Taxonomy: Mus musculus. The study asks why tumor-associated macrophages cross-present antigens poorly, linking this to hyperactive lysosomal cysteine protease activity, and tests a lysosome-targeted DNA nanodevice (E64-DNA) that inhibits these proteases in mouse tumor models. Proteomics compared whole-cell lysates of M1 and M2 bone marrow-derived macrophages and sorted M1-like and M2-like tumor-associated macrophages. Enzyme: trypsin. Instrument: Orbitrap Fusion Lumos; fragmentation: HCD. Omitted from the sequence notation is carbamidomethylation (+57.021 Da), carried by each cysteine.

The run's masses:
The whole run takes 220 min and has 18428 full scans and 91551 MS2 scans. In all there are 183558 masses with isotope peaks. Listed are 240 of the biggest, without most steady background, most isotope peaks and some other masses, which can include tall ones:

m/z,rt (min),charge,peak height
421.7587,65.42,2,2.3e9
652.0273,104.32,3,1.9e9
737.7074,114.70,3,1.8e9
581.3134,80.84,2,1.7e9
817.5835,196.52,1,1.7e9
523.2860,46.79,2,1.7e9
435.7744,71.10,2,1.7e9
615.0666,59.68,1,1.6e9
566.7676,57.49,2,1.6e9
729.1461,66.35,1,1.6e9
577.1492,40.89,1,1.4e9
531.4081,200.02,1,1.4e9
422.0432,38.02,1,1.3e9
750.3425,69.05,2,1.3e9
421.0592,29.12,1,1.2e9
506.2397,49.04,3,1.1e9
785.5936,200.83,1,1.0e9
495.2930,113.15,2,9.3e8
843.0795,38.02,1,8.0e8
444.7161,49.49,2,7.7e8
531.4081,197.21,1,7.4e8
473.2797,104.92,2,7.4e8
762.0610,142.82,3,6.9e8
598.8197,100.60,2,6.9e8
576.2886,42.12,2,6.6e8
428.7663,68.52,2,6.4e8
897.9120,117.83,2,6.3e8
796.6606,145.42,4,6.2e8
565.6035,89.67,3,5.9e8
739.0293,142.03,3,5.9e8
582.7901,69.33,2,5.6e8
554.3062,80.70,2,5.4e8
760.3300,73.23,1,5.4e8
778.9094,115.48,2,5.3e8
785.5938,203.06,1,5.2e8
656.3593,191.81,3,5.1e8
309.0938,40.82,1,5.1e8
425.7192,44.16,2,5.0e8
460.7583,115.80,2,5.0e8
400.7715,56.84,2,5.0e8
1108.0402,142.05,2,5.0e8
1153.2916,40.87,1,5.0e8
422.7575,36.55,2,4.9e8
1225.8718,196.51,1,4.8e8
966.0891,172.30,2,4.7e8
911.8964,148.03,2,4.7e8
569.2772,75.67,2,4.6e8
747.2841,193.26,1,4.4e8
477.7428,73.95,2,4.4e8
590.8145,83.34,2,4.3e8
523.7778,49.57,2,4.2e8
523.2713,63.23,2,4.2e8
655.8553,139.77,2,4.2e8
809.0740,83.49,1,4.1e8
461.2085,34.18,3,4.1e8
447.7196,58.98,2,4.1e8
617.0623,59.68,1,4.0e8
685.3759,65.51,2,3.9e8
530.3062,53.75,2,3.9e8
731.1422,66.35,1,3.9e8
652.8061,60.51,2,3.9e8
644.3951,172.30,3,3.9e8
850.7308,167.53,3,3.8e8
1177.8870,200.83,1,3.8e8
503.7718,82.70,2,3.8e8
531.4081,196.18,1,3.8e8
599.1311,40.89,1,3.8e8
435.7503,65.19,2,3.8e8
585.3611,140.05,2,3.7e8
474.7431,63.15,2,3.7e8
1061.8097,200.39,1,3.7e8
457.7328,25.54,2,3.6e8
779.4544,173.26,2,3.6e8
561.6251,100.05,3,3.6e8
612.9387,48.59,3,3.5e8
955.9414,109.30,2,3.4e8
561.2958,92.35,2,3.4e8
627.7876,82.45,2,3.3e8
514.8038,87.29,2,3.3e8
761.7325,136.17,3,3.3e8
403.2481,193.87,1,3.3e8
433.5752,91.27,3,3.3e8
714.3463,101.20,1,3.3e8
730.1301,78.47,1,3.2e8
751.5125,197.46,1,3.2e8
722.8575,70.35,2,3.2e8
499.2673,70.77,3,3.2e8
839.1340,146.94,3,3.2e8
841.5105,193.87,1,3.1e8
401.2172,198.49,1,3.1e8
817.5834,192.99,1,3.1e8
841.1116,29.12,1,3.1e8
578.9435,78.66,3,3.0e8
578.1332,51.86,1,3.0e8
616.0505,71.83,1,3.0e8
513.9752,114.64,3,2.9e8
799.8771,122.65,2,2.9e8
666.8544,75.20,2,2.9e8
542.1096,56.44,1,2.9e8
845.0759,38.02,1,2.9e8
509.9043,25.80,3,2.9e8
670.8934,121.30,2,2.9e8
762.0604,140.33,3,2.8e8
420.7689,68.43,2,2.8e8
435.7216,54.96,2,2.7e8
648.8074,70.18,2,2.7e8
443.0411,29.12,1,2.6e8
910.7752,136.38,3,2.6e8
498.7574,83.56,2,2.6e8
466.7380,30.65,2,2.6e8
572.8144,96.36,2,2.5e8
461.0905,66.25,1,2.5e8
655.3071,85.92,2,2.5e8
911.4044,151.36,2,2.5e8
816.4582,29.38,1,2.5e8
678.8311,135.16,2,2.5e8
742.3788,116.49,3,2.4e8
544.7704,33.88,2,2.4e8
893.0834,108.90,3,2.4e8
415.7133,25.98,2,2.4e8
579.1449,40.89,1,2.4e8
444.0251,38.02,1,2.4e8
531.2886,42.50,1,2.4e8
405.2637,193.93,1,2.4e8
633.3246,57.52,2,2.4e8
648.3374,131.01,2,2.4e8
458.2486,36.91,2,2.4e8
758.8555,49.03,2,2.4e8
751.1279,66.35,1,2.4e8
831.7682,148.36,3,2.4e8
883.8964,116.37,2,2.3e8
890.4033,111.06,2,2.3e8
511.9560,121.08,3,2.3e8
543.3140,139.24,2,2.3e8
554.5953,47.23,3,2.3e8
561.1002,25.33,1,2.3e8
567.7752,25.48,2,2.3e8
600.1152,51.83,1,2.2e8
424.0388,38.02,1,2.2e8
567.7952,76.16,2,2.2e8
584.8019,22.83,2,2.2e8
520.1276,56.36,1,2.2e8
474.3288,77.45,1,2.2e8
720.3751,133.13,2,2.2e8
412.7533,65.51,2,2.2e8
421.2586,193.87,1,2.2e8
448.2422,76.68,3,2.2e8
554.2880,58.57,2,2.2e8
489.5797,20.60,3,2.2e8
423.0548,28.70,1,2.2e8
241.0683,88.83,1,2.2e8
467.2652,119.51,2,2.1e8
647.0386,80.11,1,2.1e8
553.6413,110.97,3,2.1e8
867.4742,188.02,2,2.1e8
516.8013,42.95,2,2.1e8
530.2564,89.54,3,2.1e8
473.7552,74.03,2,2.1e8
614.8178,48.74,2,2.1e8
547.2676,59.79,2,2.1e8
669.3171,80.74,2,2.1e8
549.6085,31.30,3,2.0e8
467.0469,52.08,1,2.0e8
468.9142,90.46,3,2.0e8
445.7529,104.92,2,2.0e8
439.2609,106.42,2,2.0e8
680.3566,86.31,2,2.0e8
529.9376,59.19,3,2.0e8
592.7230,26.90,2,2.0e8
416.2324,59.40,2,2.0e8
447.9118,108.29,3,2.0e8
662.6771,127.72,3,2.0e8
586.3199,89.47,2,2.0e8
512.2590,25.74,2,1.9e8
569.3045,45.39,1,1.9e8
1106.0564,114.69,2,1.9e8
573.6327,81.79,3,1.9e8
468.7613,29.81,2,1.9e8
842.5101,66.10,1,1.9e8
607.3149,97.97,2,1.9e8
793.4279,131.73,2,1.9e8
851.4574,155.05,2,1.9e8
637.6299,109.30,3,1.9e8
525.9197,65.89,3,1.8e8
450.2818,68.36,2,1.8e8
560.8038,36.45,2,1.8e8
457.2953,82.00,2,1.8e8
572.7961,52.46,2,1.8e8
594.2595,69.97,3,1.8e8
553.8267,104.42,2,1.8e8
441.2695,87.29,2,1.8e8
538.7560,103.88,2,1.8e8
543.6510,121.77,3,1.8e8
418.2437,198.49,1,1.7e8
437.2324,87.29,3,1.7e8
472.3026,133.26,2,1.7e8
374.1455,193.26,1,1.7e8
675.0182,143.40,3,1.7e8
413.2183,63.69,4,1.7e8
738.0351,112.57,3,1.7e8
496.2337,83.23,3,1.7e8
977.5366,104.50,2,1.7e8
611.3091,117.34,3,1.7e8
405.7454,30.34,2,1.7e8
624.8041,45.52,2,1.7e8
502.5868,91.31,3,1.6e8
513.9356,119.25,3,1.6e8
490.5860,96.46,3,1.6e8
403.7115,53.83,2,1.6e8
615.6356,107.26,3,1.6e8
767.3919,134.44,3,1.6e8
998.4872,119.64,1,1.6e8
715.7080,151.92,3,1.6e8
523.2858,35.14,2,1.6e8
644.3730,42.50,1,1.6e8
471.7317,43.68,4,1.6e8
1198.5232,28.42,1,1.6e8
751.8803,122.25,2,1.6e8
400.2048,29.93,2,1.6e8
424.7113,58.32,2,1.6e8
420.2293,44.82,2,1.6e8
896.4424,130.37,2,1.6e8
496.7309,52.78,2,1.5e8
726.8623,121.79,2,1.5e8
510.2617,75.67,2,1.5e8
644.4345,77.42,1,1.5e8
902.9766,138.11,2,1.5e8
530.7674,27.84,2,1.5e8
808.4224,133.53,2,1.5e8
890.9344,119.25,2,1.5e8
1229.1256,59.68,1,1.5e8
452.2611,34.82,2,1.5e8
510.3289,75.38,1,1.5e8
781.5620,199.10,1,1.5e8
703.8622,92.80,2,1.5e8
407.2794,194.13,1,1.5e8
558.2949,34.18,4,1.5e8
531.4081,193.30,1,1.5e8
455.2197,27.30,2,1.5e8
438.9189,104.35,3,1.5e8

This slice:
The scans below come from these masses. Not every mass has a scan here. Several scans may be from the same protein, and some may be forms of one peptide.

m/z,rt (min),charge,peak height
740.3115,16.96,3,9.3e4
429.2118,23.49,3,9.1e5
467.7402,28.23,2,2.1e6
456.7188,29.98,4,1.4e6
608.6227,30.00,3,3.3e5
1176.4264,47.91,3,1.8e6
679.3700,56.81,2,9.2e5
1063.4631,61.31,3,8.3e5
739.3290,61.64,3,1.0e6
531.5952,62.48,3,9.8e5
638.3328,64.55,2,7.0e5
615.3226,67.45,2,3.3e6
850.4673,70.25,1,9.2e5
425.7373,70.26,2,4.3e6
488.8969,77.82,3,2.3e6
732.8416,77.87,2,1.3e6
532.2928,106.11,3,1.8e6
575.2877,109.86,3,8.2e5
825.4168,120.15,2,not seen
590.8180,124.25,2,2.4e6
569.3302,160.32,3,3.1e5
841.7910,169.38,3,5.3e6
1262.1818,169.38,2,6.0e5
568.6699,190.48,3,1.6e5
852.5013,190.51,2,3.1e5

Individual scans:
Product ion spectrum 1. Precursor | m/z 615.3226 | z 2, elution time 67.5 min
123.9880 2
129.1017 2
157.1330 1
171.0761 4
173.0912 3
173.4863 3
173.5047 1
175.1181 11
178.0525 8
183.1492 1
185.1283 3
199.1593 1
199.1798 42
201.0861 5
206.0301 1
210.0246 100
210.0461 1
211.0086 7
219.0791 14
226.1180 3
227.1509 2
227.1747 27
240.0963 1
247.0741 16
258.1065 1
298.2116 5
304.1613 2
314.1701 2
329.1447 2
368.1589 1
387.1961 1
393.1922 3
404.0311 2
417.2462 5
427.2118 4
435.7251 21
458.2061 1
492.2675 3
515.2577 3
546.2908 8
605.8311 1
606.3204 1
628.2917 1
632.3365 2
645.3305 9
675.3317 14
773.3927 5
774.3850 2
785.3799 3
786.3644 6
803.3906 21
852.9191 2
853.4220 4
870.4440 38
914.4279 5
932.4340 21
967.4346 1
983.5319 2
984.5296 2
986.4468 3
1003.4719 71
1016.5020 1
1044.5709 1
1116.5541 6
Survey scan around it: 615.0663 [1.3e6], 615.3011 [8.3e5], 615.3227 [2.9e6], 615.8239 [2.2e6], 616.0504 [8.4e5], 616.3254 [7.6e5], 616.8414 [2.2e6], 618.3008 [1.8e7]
Assigned peaks: 175.1181 y1, 304.1613 y2, 417.2462 y3, 546.2908 y4, 675.3317 y5, 803.3906 y6, 932.4340 y7, 1003.4719 y8, 1116.5541 y9, 227.1747 b2, 298.2116 b3, 785.3799 y6-H2O, 786.3644 y6-NH3, 393.1922 y6-H2O(2+), 914.4279 y7-H2O, 458.2061 y7-NH3(2+), 986.4468 y8-NH3, 199.1798 a2, 606.3204 precursor-H2O(2+), 157.1330 int(LA-CO), 173.0912 int(AE-CO), 185.1283 int(LA), 201.0861 int(AE), 240.0963 int(EQ-H2O), 258.1065 int(EQ), 314.1701 int(LAE), 329.1447 int(AEQ)
Match: LLAEQEELER
ID confidence: near certain
Other candidates: none
Probably mixed in: DMLPQQNIDR (2+, m/z 615.30): 247.0741 b2, 645.3305 y5, 773.3927 y6, 870.4440 y7, 983.5319 y8

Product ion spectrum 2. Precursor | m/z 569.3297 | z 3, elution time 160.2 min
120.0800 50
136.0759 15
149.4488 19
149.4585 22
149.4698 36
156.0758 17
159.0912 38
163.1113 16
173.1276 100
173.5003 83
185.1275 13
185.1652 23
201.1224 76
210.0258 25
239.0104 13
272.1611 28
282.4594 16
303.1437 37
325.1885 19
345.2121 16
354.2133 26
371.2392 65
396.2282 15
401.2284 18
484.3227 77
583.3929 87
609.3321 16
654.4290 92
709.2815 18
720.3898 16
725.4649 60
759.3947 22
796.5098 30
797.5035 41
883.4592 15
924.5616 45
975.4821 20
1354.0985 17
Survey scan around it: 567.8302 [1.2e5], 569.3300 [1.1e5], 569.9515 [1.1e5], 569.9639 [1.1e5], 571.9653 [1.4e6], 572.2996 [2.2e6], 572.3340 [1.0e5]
Assigned peaks: 371.2392 y3, 484.3227 y4, 583.3929 y5, 654.4290 y6, 725.4649 y7, 796.5098 y8, 924.5616 y9, 201.1224 b2, 272.1611 b3, 354.2133 y3-NH3, 173.1276 a2, 185.1275 int(LA), 325.1885 int(GPGL), 159.0912 W immonium
Match: SLAWGPGLQAAAVLPVR
ID confidence: near certain
Other candidates: none

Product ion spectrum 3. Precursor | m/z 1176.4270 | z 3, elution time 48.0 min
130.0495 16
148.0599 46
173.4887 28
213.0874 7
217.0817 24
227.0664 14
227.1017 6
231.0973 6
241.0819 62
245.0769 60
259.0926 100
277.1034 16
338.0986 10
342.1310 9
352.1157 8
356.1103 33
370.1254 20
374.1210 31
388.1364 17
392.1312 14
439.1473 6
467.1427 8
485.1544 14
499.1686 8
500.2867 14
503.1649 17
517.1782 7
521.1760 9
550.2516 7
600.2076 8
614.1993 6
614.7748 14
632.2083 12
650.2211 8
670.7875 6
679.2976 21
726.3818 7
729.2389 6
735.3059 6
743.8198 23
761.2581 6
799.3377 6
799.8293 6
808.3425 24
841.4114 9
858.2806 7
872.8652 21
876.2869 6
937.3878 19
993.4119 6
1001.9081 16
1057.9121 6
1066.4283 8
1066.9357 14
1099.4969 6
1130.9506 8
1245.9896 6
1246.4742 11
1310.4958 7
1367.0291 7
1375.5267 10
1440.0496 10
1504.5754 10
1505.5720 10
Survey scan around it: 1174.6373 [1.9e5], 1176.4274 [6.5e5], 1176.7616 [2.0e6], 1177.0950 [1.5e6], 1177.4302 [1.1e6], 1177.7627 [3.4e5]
Assigned peaks: 148.0599 y1, 277.1034 y2, 392.1312 y3, 521.1760 y4, 650.2211 y5, 500.2867 b4, 726.3818 b6, 841.4114 b7, 1099.4969 b9, 550.2516 b9(2+), 614.7748 b10(2+), 679.2976 b11(2+), 743.8198 b12(2+), 808.3425 b13(2+), 872.8652 b14(2+), 937.3878 b15(2+), 1001.9081 b16(2+), 1066.4283 b17(2+), 1130.9506 b18(2+), 1245.9896 b20(2+), 1310.4958 b21(2+), 130.0495 y1-H2O, 259.0926 y2-H2O, 374.1210 y3-H2O, 503.1649 y4-H2O, 632.2083 y5-H2O, 761.2581 y6-H2O, 670.7875 b11-NH3(2+), 735.3059 b12-NH3(2+), 799.3377 b13-H2O(2+), 799.8293 b13-NH3(2+), 1057.9121 b17-NH3(2+), 217.0817 int(ED-CO), 227.0664 int(ED-H2O), 245.0769 int(ED), 342.1310 int(PED), 370.1254 int(EEE-H2O), 388.1364 int(EEE), 517.1782 int(EEEE), 1066.9357 b17(2+) isotope
Match: KKNEPEDEEEEEEEEEEEDDEEEEEDEE
ID confidence: near certain
Other candidates: none

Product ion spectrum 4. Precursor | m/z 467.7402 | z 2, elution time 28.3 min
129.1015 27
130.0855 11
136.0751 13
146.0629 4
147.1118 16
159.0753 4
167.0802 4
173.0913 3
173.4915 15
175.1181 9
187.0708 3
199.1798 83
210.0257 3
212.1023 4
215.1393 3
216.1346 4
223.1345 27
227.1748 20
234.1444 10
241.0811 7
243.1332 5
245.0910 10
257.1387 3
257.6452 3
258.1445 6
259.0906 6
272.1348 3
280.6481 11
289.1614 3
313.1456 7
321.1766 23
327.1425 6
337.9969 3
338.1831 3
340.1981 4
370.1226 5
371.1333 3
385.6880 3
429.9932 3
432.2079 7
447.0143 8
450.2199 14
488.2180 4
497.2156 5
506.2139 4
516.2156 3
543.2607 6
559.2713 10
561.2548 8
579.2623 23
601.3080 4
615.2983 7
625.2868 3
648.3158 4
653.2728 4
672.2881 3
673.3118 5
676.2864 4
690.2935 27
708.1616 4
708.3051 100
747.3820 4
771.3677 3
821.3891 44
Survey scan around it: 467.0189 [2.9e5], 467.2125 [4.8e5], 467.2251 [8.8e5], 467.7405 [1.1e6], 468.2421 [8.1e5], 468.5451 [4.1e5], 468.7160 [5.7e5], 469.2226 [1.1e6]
Assigned peaks: 147.1118 y1, 234.1444 y2, 321.1766 y3, 450.2199 y4, 579.2623 y5, 708.3051 y6, 821.3891 y7, 227.1748 b2, 129.1015 y1-H2O, 130.0855 y1-NH3, 216.1346 y2-H2O, 432.2079 y4-H2O, 561.2548 y5-H2O, 690.2935 y6-H2O, 199.1798 a2, 215.1393 int(LE-CO), 241.0811 int(EE-H2O), 243.1332 int(LE), 259.0906 int(EE)
Match: LLEEESSK
ID confidence: near certain
Other candidates: none

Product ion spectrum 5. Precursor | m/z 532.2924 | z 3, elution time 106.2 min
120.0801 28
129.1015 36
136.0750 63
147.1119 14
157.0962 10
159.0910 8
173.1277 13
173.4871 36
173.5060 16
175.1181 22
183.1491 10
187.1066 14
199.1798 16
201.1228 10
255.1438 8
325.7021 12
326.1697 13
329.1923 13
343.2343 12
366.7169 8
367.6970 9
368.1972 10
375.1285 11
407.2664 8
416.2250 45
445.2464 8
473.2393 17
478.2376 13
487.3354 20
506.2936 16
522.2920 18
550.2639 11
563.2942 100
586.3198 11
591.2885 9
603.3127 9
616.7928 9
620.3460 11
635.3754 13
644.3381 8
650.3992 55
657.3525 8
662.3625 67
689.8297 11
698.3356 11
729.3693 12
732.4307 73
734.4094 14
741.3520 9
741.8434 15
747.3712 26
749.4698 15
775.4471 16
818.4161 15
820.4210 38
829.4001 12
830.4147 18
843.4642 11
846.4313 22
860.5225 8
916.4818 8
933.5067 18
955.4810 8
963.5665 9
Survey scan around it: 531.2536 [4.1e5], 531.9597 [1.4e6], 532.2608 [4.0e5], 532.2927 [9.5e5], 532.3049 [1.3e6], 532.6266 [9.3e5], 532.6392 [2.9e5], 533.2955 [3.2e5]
Assigned peaks: 175.1181 y1, 329.1923 y3, 416.2250 y4, 563.2942 y5, 662.3625 y6, 775.4471 y7, 657.3525 b6, 820.4210 b7, 933.5067 b8, 255.1438 y2-NH3, 916.4818 b8-NH3, 120.0801 F immonium, 136.0750 Y immonium
Match: TKEQLGYIVFSGPR
ID confidence: near certain
Other candidates: none
Probably mixed in: KTLYNNQPIDFLK (3+, m/z 531.96): 147.1119 y1, 343.2343 b3, 407.2664 y3, 522.2920 y4, 635.3754 y5, 732.4307 y6

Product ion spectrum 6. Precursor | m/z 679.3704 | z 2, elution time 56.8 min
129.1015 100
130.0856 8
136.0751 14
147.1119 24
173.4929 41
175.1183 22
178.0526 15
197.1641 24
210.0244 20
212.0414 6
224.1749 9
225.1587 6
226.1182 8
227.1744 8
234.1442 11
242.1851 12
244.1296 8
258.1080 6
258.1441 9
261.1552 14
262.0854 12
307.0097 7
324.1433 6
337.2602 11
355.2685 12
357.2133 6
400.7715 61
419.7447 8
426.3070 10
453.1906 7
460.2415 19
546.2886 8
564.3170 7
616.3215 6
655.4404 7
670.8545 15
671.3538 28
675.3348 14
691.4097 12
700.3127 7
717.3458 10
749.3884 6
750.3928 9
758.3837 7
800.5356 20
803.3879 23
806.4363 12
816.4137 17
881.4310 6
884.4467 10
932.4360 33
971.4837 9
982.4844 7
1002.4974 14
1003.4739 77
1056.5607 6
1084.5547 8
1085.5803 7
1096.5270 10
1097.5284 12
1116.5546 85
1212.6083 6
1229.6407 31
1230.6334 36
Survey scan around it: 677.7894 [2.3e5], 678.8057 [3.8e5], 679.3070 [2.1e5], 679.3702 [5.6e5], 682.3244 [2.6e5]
Relative to scan 1, this peptide measures about 128.10 Da heavier. Shared peaks include scan 1's y1, y4, y5, y6, y7, y8 and y9. Moved by the same mass: scan 1's b2 to 355.2685 (b3 here), b3 to 426.3070 (b4 here).
Assigned peaks: 175.1183 y1, 546.2886 y4, 675.3348 y5, 803.3879 y6, 932.4360 y7, 1003.4739 y8, 1116.5546 y9, 1229.6407 y10, 242.1851 b2, 355.2685 b3, 426.3070 b4, 1212.6083 y10-NH3, 224.1749 b2-H2O, 225.1587 b2-NH3, 337.2602 b3-H2O, 670.8545 precursor-NH3(2+), 1230.6334 y10 isotope
Match: KLLAEQEELER
ID confidence: near certain
Other candidates: none

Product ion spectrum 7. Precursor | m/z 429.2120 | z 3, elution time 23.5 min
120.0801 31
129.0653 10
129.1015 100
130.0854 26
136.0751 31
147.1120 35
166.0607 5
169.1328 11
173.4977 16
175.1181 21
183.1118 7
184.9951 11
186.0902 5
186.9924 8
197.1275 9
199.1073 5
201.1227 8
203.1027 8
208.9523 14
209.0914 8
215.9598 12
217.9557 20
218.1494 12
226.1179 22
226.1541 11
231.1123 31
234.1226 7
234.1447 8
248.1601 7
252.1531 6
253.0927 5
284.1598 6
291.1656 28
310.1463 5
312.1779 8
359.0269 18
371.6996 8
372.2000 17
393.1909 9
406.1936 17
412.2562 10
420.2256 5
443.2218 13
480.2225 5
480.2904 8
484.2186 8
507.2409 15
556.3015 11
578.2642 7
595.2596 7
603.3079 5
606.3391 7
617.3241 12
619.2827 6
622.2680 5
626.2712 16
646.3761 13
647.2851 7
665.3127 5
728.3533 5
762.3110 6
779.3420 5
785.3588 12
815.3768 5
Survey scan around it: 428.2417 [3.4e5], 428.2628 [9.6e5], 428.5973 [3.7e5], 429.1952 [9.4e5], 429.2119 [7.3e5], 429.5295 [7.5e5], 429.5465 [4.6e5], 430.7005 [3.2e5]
Assigned peaks: 147.1120 y1, 234.1447 y2, 619.2827 b5, 310.1463 b5(2+), 129.1015 y1-H2O, 130.0854 y1-NH3, 226.1179 b2-NH3, 120.0801 F immonium
Match: KNQTM(+15.99)QGTFSK
ID confidence: toss-up
Other candidates: none

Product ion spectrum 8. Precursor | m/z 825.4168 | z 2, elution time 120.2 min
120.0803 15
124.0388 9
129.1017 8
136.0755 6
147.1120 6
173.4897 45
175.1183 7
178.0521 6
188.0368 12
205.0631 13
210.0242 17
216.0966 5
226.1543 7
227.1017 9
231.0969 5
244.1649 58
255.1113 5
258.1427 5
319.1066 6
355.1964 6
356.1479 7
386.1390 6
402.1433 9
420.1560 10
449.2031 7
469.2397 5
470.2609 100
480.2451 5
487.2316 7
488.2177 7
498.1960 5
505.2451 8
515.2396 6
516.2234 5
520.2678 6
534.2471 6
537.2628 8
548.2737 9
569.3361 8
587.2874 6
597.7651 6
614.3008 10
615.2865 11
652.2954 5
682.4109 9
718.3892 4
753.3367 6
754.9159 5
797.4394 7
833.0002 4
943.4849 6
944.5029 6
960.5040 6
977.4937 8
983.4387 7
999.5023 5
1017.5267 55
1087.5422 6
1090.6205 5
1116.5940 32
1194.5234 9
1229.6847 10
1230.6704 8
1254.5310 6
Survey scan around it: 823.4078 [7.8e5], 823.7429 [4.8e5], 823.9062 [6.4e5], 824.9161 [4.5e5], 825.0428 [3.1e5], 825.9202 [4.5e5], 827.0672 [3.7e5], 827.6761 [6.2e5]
Assigned peaks: none
Match: unassigned
A peptide near this m/z would explain some peaks: GM(+15.99)NTLVGYDLVPEPK (2+, m/z 824.92): 147.1120 y1, 205.0631 b2, 244.1649 y2, 319.1066 b3, 420.1560 b4, 470.2609 y4, 682.4109 y6, 797.4394 y7, 960.5040 y8, 1017.5267 y9, 1116.5940 y10, 1229.6847 y11

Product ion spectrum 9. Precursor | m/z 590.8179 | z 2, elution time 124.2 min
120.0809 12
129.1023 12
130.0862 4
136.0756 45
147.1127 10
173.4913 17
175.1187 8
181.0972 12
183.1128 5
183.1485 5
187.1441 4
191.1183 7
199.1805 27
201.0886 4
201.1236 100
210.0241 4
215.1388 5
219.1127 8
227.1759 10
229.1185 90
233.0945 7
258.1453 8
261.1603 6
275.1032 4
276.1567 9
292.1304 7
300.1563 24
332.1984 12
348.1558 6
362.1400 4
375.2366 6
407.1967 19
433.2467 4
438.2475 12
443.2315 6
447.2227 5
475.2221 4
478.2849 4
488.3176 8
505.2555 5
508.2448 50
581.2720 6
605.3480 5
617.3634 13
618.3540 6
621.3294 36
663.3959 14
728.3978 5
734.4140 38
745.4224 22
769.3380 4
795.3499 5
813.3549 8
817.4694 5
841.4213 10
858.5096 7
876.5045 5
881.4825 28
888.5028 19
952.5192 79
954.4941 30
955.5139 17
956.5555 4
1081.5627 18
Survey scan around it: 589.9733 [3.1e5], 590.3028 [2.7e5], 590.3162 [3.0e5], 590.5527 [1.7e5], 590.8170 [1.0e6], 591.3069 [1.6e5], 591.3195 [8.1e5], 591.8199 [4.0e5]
Assigned peaks: 147.1127 y1, 276.1567 y2, 407.1967 y3, 508.2448 y4, 621.3294 y5, 734.4140 y6, 881.4825 y7, 952.5192 y8, 1081.5627 y9, 229.1185 b2, 300.1563 b3, 447.2227 b4, 129.1023 y1-H2O, 130.0862 y1-NH3, 258.1453 y2-H2O, 201.1236 a2, 187.1441 int(IT-CO), 191.1183 int(AF-CO), 199.1805 int(LI-CO), 201.0886 int(EA), 215.1388 int(IT), 219.1127 int(AF), 227.1759 int(LI), 233.0945 int(TM), 261.1603 int(FL), 332.1984 int(AFL), 348.1558 int(EAF), 362.1400 int(TME), 475.2221 int(ITME), 120.0809 F immonium
Match: VEAFLITMEK
ID confidence: near certain
Other candidates: none
Probably mixed in: SGHELGMTPLQELSLR (3+, m/z 589.97): 175.1187 y1, 375.2366 y3, 488.3176 y4, 581.2720 b6, 617.3634 y5, 745.4224 y6, 813.3549 b8, 858.5096 y7

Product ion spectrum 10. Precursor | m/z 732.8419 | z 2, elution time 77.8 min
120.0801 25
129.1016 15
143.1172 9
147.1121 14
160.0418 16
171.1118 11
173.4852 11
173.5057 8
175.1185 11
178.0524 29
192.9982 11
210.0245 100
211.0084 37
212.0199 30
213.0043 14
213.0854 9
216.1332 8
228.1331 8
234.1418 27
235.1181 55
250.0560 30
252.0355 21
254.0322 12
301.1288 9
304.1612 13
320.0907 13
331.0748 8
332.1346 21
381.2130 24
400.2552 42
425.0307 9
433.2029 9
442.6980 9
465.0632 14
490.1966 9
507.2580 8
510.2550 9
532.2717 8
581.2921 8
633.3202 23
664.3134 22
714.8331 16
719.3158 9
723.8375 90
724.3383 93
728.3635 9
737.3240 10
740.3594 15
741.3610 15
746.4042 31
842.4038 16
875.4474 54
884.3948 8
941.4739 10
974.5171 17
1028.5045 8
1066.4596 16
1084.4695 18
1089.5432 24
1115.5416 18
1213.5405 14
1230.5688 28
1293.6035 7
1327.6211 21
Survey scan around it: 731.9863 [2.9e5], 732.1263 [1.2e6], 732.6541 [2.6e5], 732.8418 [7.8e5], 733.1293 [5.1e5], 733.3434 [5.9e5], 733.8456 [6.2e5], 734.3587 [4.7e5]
Assigned peaks: 147.1121 y1, 234.1418 y2, 381.2130 y3, 510.2550 y4, 581.2921 y5, 728.3635 y6, 842.4038 y7, 941.4739 y8, 1028.5045 y9, 1115.5416 y10, 1230.5688 y11, 1327.6211 y12, 664.3134 y12(2+), 235.1181 b2, 737.3240 b7, 884.3948 b8, 442.6980 b8(2+), 1084.4695 b10, 129.1016 y1-H2O, 216.1332 y2-H2O, 332.1346 b3-H2O, 719.3158 b7-H2O, 1066.4596 b10-H2O, 1213.5405 b11-H2O, 723.8375 precursor-H2O(2+), 724.3383 precursor-NH3(2+), 213.0854 int(PD), 120.0801 F immonium
Match: HPDSSVNFAEFSK
ID confidence: near certain
Other candidates: none

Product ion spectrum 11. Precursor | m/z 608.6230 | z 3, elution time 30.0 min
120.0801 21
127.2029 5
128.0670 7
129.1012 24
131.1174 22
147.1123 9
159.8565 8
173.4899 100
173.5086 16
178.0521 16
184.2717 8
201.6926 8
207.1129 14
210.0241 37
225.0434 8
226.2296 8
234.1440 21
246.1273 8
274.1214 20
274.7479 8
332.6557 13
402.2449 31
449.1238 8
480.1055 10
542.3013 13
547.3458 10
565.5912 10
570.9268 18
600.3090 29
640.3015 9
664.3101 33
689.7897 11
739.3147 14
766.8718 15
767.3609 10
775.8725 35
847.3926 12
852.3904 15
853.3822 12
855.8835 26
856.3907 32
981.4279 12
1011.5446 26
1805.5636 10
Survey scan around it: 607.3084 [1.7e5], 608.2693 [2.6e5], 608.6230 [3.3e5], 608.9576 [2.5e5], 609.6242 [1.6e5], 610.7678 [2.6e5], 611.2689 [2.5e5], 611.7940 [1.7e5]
Assigned peaks: 147.1123 y1, 234.1440 y2, 547.3458 y5, 1011.5446 y9, 775.8725 y13(2+), 855.8835 y14(2+), 570.9268 y14(3+), 274.1214 b2, 689.7897 b11(2+), 129.1012 y1-H2O, 766.8718 y13-H2O(2+), 767.3609 y13-NH3(2+), 246.1273 a2, 449.1238 int(CCQ), 856.3907 y14(2+) isotope
Match: LCCQNHPETHTLVSK
ID confidence: near certain
Other candidates: none

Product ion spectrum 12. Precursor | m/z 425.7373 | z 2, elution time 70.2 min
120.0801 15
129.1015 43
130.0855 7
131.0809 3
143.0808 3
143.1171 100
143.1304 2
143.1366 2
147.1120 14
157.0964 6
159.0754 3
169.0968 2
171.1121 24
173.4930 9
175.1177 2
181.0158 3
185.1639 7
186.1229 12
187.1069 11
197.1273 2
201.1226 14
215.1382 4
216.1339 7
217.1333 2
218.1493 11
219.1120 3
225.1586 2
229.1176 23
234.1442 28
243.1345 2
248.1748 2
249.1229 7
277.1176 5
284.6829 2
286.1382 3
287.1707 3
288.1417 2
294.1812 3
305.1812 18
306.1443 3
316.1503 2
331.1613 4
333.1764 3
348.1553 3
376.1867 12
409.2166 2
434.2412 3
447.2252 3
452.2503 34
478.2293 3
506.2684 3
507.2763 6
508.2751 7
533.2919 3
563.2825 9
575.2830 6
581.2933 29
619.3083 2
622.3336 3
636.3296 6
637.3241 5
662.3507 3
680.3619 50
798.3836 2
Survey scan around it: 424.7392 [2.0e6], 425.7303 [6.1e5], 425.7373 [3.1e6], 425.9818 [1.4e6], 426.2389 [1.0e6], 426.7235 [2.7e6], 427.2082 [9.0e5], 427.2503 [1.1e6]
Assigned peaks: 147.1120 y1, 234.1442 y2, 305.1812 y3, 452.2503 y4, 581.2933 y5, 680.3619 y6, 171.1121 b2, 129.1015 y1-H2O, 130.0855 y1-NH3, 216.1339 y2-H2O, 287.1707 y3-H2O, 434.2412 y4-H2O, 563.2825 y5-H2O, 662.3507 y6-H2O, 143.1171 a2, 131.0809 int(AS-CO), 159.0754 int(AS), 201.1226 int(VE-CO), 219.1120 int(FA), 229.1176 int(VE), 249.1229 int(EF-CO), 277.1176 int(EF), 306.1443 int(FAS), 348.1553 int(EFA), 376.1867 int(VEF), 447.2252 int(VEFA), 120.0801 F immonium
Match: GIVEFASK
ID confidence: very likely
Other candidates: AVFTVDAK (long shot)
Different peptides fit this precursor.

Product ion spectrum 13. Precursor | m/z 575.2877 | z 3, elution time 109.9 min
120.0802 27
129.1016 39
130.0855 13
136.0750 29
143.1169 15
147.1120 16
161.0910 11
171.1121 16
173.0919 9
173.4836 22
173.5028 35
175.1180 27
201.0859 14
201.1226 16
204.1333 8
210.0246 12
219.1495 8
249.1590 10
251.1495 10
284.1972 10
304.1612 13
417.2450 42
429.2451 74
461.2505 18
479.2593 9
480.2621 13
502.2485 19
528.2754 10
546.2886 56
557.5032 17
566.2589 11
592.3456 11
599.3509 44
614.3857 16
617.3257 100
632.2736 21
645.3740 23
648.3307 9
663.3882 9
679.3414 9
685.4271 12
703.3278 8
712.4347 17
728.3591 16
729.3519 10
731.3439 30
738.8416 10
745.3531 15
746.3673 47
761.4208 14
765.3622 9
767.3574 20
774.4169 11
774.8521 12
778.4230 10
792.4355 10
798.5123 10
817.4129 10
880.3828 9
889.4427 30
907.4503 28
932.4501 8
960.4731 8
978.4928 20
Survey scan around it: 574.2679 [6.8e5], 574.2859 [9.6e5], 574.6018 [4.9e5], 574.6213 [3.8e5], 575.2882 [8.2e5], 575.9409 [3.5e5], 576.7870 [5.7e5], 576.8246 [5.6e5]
Assigned peaks: 175.1180 y1, 304.1612 y2, 417.2450 y3, 546.2886 y4, 617.3257 y5, 746.3673 y6, 817.4129 y7, 479.2593 b4, 592.3456 b5, 663.3882 b6, 792.4355 b7, 907.4503 b8, 978.4928 b9, 528.2754 y4-H2O, 728.3591 y6-H2O, 729.3519 y6-NH3, 461.2505 b4-H2O, 645.3740 b6-H2O, 774.4169 b7-H2O, 889.4427 b8-H2O, 960.4731 b9-H2O, 201.1226 a2, 173.0919 int(AE-CO), 201.0859 int(AE), 251.1495 int(IH)
Match: EVIHLAEDAEAELER
ID confidence: near certain
Other candidates: none

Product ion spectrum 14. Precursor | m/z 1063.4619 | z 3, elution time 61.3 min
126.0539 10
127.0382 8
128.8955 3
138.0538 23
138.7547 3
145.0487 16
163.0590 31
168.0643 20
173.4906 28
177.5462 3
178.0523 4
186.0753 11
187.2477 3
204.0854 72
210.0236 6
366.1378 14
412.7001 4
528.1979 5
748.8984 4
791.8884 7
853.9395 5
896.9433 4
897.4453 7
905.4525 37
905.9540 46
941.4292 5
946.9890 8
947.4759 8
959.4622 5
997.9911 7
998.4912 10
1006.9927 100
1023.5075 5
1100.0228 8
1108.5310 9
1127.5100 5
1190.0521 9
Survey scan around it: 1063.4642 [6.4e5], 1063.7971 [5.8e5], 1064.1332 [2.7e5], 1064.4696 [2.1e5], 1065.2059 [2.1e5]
Assigned peaks: none
Match: no confident match

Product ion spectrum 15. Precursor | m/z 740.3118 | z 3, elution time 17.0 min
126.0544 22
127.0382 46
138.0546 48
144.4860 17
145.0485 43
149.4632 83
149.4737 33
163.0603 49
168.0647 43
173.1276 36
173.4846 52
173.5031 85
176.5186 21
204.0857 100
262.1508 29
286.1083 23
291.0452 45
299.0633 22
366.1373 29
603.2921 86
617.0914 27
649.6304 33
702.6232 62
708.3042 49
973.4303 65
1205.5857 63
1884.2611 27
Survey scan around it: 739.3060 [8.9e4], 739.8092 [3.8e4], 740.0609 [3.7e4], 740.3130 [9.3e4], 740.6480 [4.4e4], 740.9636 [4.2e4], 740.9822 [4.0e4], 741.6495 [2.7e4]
Assigned peaks: none
Match: not identified

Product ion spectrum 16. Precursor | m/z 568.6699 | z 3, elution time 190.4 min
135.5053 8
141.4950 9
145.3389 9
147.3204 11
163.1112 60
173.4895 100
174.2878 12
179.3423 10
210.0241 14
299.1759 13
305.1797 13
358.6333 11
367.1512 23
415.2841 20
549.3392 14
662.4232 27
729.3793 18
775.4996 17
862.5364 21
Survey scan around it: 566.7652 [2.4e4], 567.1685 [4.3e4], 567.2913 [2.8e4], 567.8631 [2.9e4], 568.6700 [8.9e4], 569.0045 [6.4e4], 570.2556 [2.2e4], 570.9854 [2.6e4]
Assigned peaks: 549.3392 y5, 662.4232 y6, 775.4996 y7, 862.5364 y8, 299.1759 b3, 729.3793 b7
Match: VQALTTDISLIFAALK
ID confidence: very likely
Other candidates: none

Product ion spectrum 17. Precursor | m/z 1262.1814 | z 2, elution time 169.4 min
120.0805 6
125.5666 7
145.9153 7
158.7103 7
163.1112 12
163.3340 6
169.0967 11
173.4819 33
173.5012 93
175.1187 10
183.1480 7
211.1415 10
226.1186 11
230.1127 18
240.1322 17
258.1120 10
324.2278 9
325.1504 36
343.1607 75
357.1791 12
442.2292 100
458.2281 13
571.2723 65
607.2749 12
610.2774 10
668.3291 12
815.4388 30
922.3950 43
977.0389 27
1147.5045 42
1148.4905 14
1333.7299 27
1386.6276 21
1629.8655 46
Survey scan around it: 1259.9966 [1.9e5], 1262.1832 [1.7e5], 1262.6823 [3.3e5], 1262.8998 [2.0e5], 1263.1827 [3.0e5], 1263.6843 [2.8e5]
Assigned peaks: 175.1187 y1, 1333.7299 y12, 1629.8655 y16, 815.4388 y16(2+), 343.1607 b3, 442.2292 b4, 571.2723 b5, 668.3291 b6, 325.1504 b3-H2O, 169.0967 int(PA), 226.1186 int(PAG), 230.1127 int(TQ), 324.2278 int(PLL), 357.1791 int(QVE)
Match: (+42.01)-ATQVEPLLPAGAPLLQAEEHGLAR
ID confidence: very likely
Other candidates: none

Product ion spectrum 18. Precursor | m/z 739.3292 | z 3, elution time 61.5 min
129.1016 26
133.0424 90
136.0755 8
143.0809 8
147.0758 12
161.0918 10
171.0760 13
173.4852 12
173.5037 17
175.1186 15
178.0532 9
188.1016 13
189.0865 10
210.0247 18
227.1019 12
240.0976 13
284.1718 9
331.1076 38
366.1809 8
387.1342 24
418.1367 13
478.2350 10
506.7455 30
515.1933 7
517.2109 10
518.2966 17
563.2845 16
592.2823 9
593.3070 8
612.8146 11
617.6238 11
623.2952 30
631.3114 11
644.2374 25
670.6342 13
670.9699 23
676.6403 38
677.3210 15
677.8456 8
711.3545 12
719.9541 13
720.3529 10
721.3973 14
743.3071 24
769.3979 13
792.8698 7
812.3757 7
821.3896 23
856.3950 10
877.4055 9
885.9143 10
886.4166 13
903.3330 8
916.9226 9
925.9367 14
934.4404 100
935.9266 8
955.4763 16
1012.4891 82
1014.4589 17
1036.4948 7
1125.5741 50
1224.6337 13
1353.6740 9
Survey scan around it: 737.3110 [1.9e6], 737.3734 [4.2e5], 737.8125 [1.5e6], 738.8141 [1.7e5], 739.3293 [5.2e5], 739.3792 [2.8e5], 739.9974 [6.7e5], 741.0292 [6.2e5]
Assigned peaks: 175.1186 y1, 518.2966 y4, 769.3979 y6, 955.4763 y8, 478.2350 y8(2+), 1012.4891 y9, 506.7455 y9(2+), 1125.5741 y10, 563.2845 y10(2+), 1224.6337 y11, 612.8146 y11(2+), 1353.6740 y12, 821.3896 y14(2+), 885.9143 y15(2+), 934.4404 y16(2+), 623.2952 y16(3+), 1014.4589 y17(2+), 676.6403 y17(3+), 189.0865 b2, 812.3757 y14-H2O(2+), 877.4055 y15-NH3(2+), 925.9367 y16-NH3(2+), 171.0760 b2-H2O, 331.1076 b3-H2O, 161.0918 a2, 227.1019 int(PE), 387.1342 int(CPE), 515.1933 int(PECQ), 517.2109 int(CQEV), 644.2374 int(PECQE), 743.3071 int(PECQEV), 133.0424 C(cam) immonium, 886.4166 y15(2+) isotope
Match: STCPECQEVIGGENHTLER
ID confidence: near certain
Other candidates: none

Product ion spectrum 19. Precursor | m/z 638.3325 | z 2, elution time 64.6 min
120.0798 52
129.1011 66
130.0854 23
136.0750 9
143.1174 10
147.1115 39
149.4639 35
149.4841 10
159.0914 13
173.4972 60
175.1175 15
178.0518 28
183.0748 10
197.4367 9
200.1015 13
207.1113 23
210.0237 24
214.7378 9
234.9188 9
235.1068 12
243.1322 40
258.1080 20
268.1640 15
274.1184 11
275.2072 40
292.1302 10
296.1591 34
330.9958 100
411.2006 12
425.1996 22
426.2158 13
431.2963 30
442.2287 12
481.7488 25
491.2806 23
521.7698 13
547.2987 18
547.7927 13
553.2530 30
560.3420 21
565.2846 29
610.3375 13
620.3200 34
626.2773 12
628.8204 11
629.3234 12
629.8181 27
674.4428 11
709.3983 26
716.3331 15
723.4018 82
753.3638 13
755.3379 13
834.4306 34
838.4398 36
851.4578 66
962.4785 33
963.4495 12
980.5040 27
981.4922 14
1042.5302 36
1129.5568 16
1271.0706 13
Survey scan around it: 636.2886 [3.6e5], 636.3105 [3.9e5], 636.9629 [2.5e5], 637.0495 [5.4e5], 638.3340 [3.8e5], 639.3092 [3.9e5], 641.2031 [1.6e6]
Assigned peaks: 147.1115 y1, 275.2072 y2, 431.2963 y4, 560.3420 y5, 723.4018 y6, 851.4578 y7, 980.5040 y8, 547.2987 y9(2+), 183.0748 b2, 296.1591 b3, 425.1996 b4, 553.2530 b5, 716.3331 b6, 1129.5568 b10, 565.2846 b10(2+), 129.1011 y1-H2O, 130.0854 y1-NH3, 834.4306 y7-NH3, 962.4785 y8-H2O, 481.7488 y8-H2O(2+), 268.1640 a3, 629.3234 precursor-H2O(2+), 629.8181 precursor-NH3(2+), 243.1322 int(LE), 258.1080 int(EQ), 292.1302 int(QY), 442.2287 int(ALEQ), 136.0750 Y immonium
Match: (-17.03)-QALEQYEGVKK
ID confidence: near certain
Other candidates: none

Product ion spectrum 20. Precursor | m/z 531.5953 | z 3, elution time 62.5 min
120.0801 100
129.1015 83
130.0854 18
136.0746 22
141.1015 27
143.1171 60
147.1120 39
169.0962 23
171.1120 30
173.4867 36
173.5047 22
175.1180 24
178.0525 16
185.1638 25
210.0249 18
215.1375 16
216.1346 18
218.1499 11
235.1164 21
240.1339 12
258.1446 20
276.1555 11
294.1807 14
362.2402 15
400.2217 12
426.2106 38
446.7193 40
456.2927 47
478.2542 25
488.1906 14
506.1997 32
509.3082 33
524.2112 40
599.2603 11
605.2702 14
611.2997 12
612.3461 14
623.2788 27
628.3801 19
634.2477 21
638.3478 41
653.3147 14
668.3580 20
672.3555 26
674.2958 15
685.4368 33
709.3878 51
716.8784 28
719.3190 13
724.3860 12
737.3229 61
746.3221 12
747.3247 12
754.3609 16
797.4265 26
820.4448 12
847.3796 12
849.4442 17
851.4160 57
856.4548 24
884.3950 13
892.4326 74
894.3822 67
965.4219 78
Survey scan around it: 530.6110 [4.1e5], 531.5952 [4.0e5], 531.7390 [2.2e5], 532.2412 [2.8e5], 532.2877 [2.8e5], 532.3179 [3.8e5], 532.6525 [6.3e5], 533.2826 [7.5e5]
Against scan 10, the neutral mass is about 128.09 Da heavier. The peaks in common include that scan's b2, b7, b8 and y1. Shifted by that mass: that scan's y2 to 362.2402 (y3 here), y3 to 509.3082 (y4 here), y4 to 638.3478 (y5 here), y5 to 709.3878 (y6 here), y6 to 856.4548 (y7 here).
Assigned peaks: 147.1120 y1, 362.2402 y3, 509.3082 y4, 638.3478 y5, 709.3878 y6, 856.4548 y7, 235.1164 b2, 524.2112 b5, 623.2788 b6, 737.3229 b7, 884.3950 b8, 129.1015 y1-H2O, 130.0854 y1-NH3, 506.1997 b5-H2O, 605.2702 b6-H2O, 719.3190 b7-H2O, 120.0801 F immonium
Match: HPDSSVNFAEFSKK
ID confidence: near certain
Other candidates: none

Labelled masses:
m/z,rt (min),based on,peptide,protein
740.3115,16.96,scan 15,not assigned,-
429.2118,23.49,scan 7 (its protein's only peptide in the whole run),KNQTM(+15.99)QGTFSK (only a guess),"Uncharacterized protein C6orf132 homolog (Q91Z58), if the peptide is right (rests on one peptide)"
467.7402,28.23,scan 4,LLEEESSK,Swap70
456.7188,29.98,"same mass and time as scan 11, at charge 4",LCCQNHPETHTLVSK,Znfx1
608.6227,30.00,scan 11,LCCQNHPETHTLVSK,Znfx1
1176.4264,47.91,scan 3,KKNEPEDEEEEEEEEEEEDDEEEEEDEE,Hmgb2
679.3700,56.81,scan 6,KLLAEQEELER,Swap70
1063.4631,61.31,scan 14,not assigned,-
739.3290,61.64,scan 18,STCPECQEVIGGENHTLER,Znfx1
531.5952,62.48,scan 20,HPDSSVNFAEFSKK,Hmgb2
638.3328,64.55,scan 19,(-17.03)-QALEQYEGVKK,Swap70
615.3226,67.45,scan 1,LLAEQEELER,Swap70
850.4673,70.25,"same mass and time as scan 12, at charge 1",GIVEFASK,-
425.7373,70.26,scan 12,GIVEFASK,-
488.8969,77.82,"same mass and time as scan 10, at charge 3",HPDSSVNFAEFSK,Hmgb2
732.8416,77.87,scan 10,HPDSSVNFAEFSK,Hmgb2
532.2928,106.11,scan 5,TKEQLGYIVFSGPR,Ide
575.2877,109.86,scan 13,EVIHLAEDAEAELER,Mgat1
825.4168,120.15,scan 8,not assigned,-
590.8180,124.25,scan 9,VEAFLITMEK,Ide
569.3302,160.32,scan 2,SLAWGPGLQAAAVLPVR,Poglut3
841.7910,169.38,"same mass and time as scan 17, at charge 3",(+42.01)-ATQVEPLLPAGAPLLQAEEHGLAR,Larp1
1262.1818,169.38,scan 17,(+42.01)-ATQVEPLLPAGAPLLQAEEHGLAR,Larp1
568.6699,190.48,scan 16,VQALTTDISLIFAALK,Larp1
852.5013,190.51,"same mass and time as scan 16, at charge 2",VQALTTDISLIFAALK,Larp1

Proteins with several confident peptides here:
- Scans 1, 4, 6 and 19: 4 peptides of Switch-associated protein 70 (Swap70, Q6A028). These scans cover residues 329-339, 453-460 and 512-522 of its 585 residues.
- Scans 3, 10 and 20: 3 peptides of High mobility group protein B2 (Hmgb2, P30681). These scans cover residues 31-44 and 183-210 of its 210 residues.
- Scans 5 and 9: 2 peptides of Insulin-degrading enzyme (Ide, Q9JHR7). These scans cover residues 825-838 and 863-872 of its 1019 residues.
- Scans 11 and 18: 2 peptides of NFX1-type zinc finger-containing protein 1 (Znfx1, Q8R151). These scans cover residues 1255-1269 and 1858-1876 of its 1909 residues.
- Scans 16 and 17: 2 peptides of La-related protein 1 (Larp1, Q6ZQ58). These scans cover residues 2-25 and 422-437 of its 1072 residues.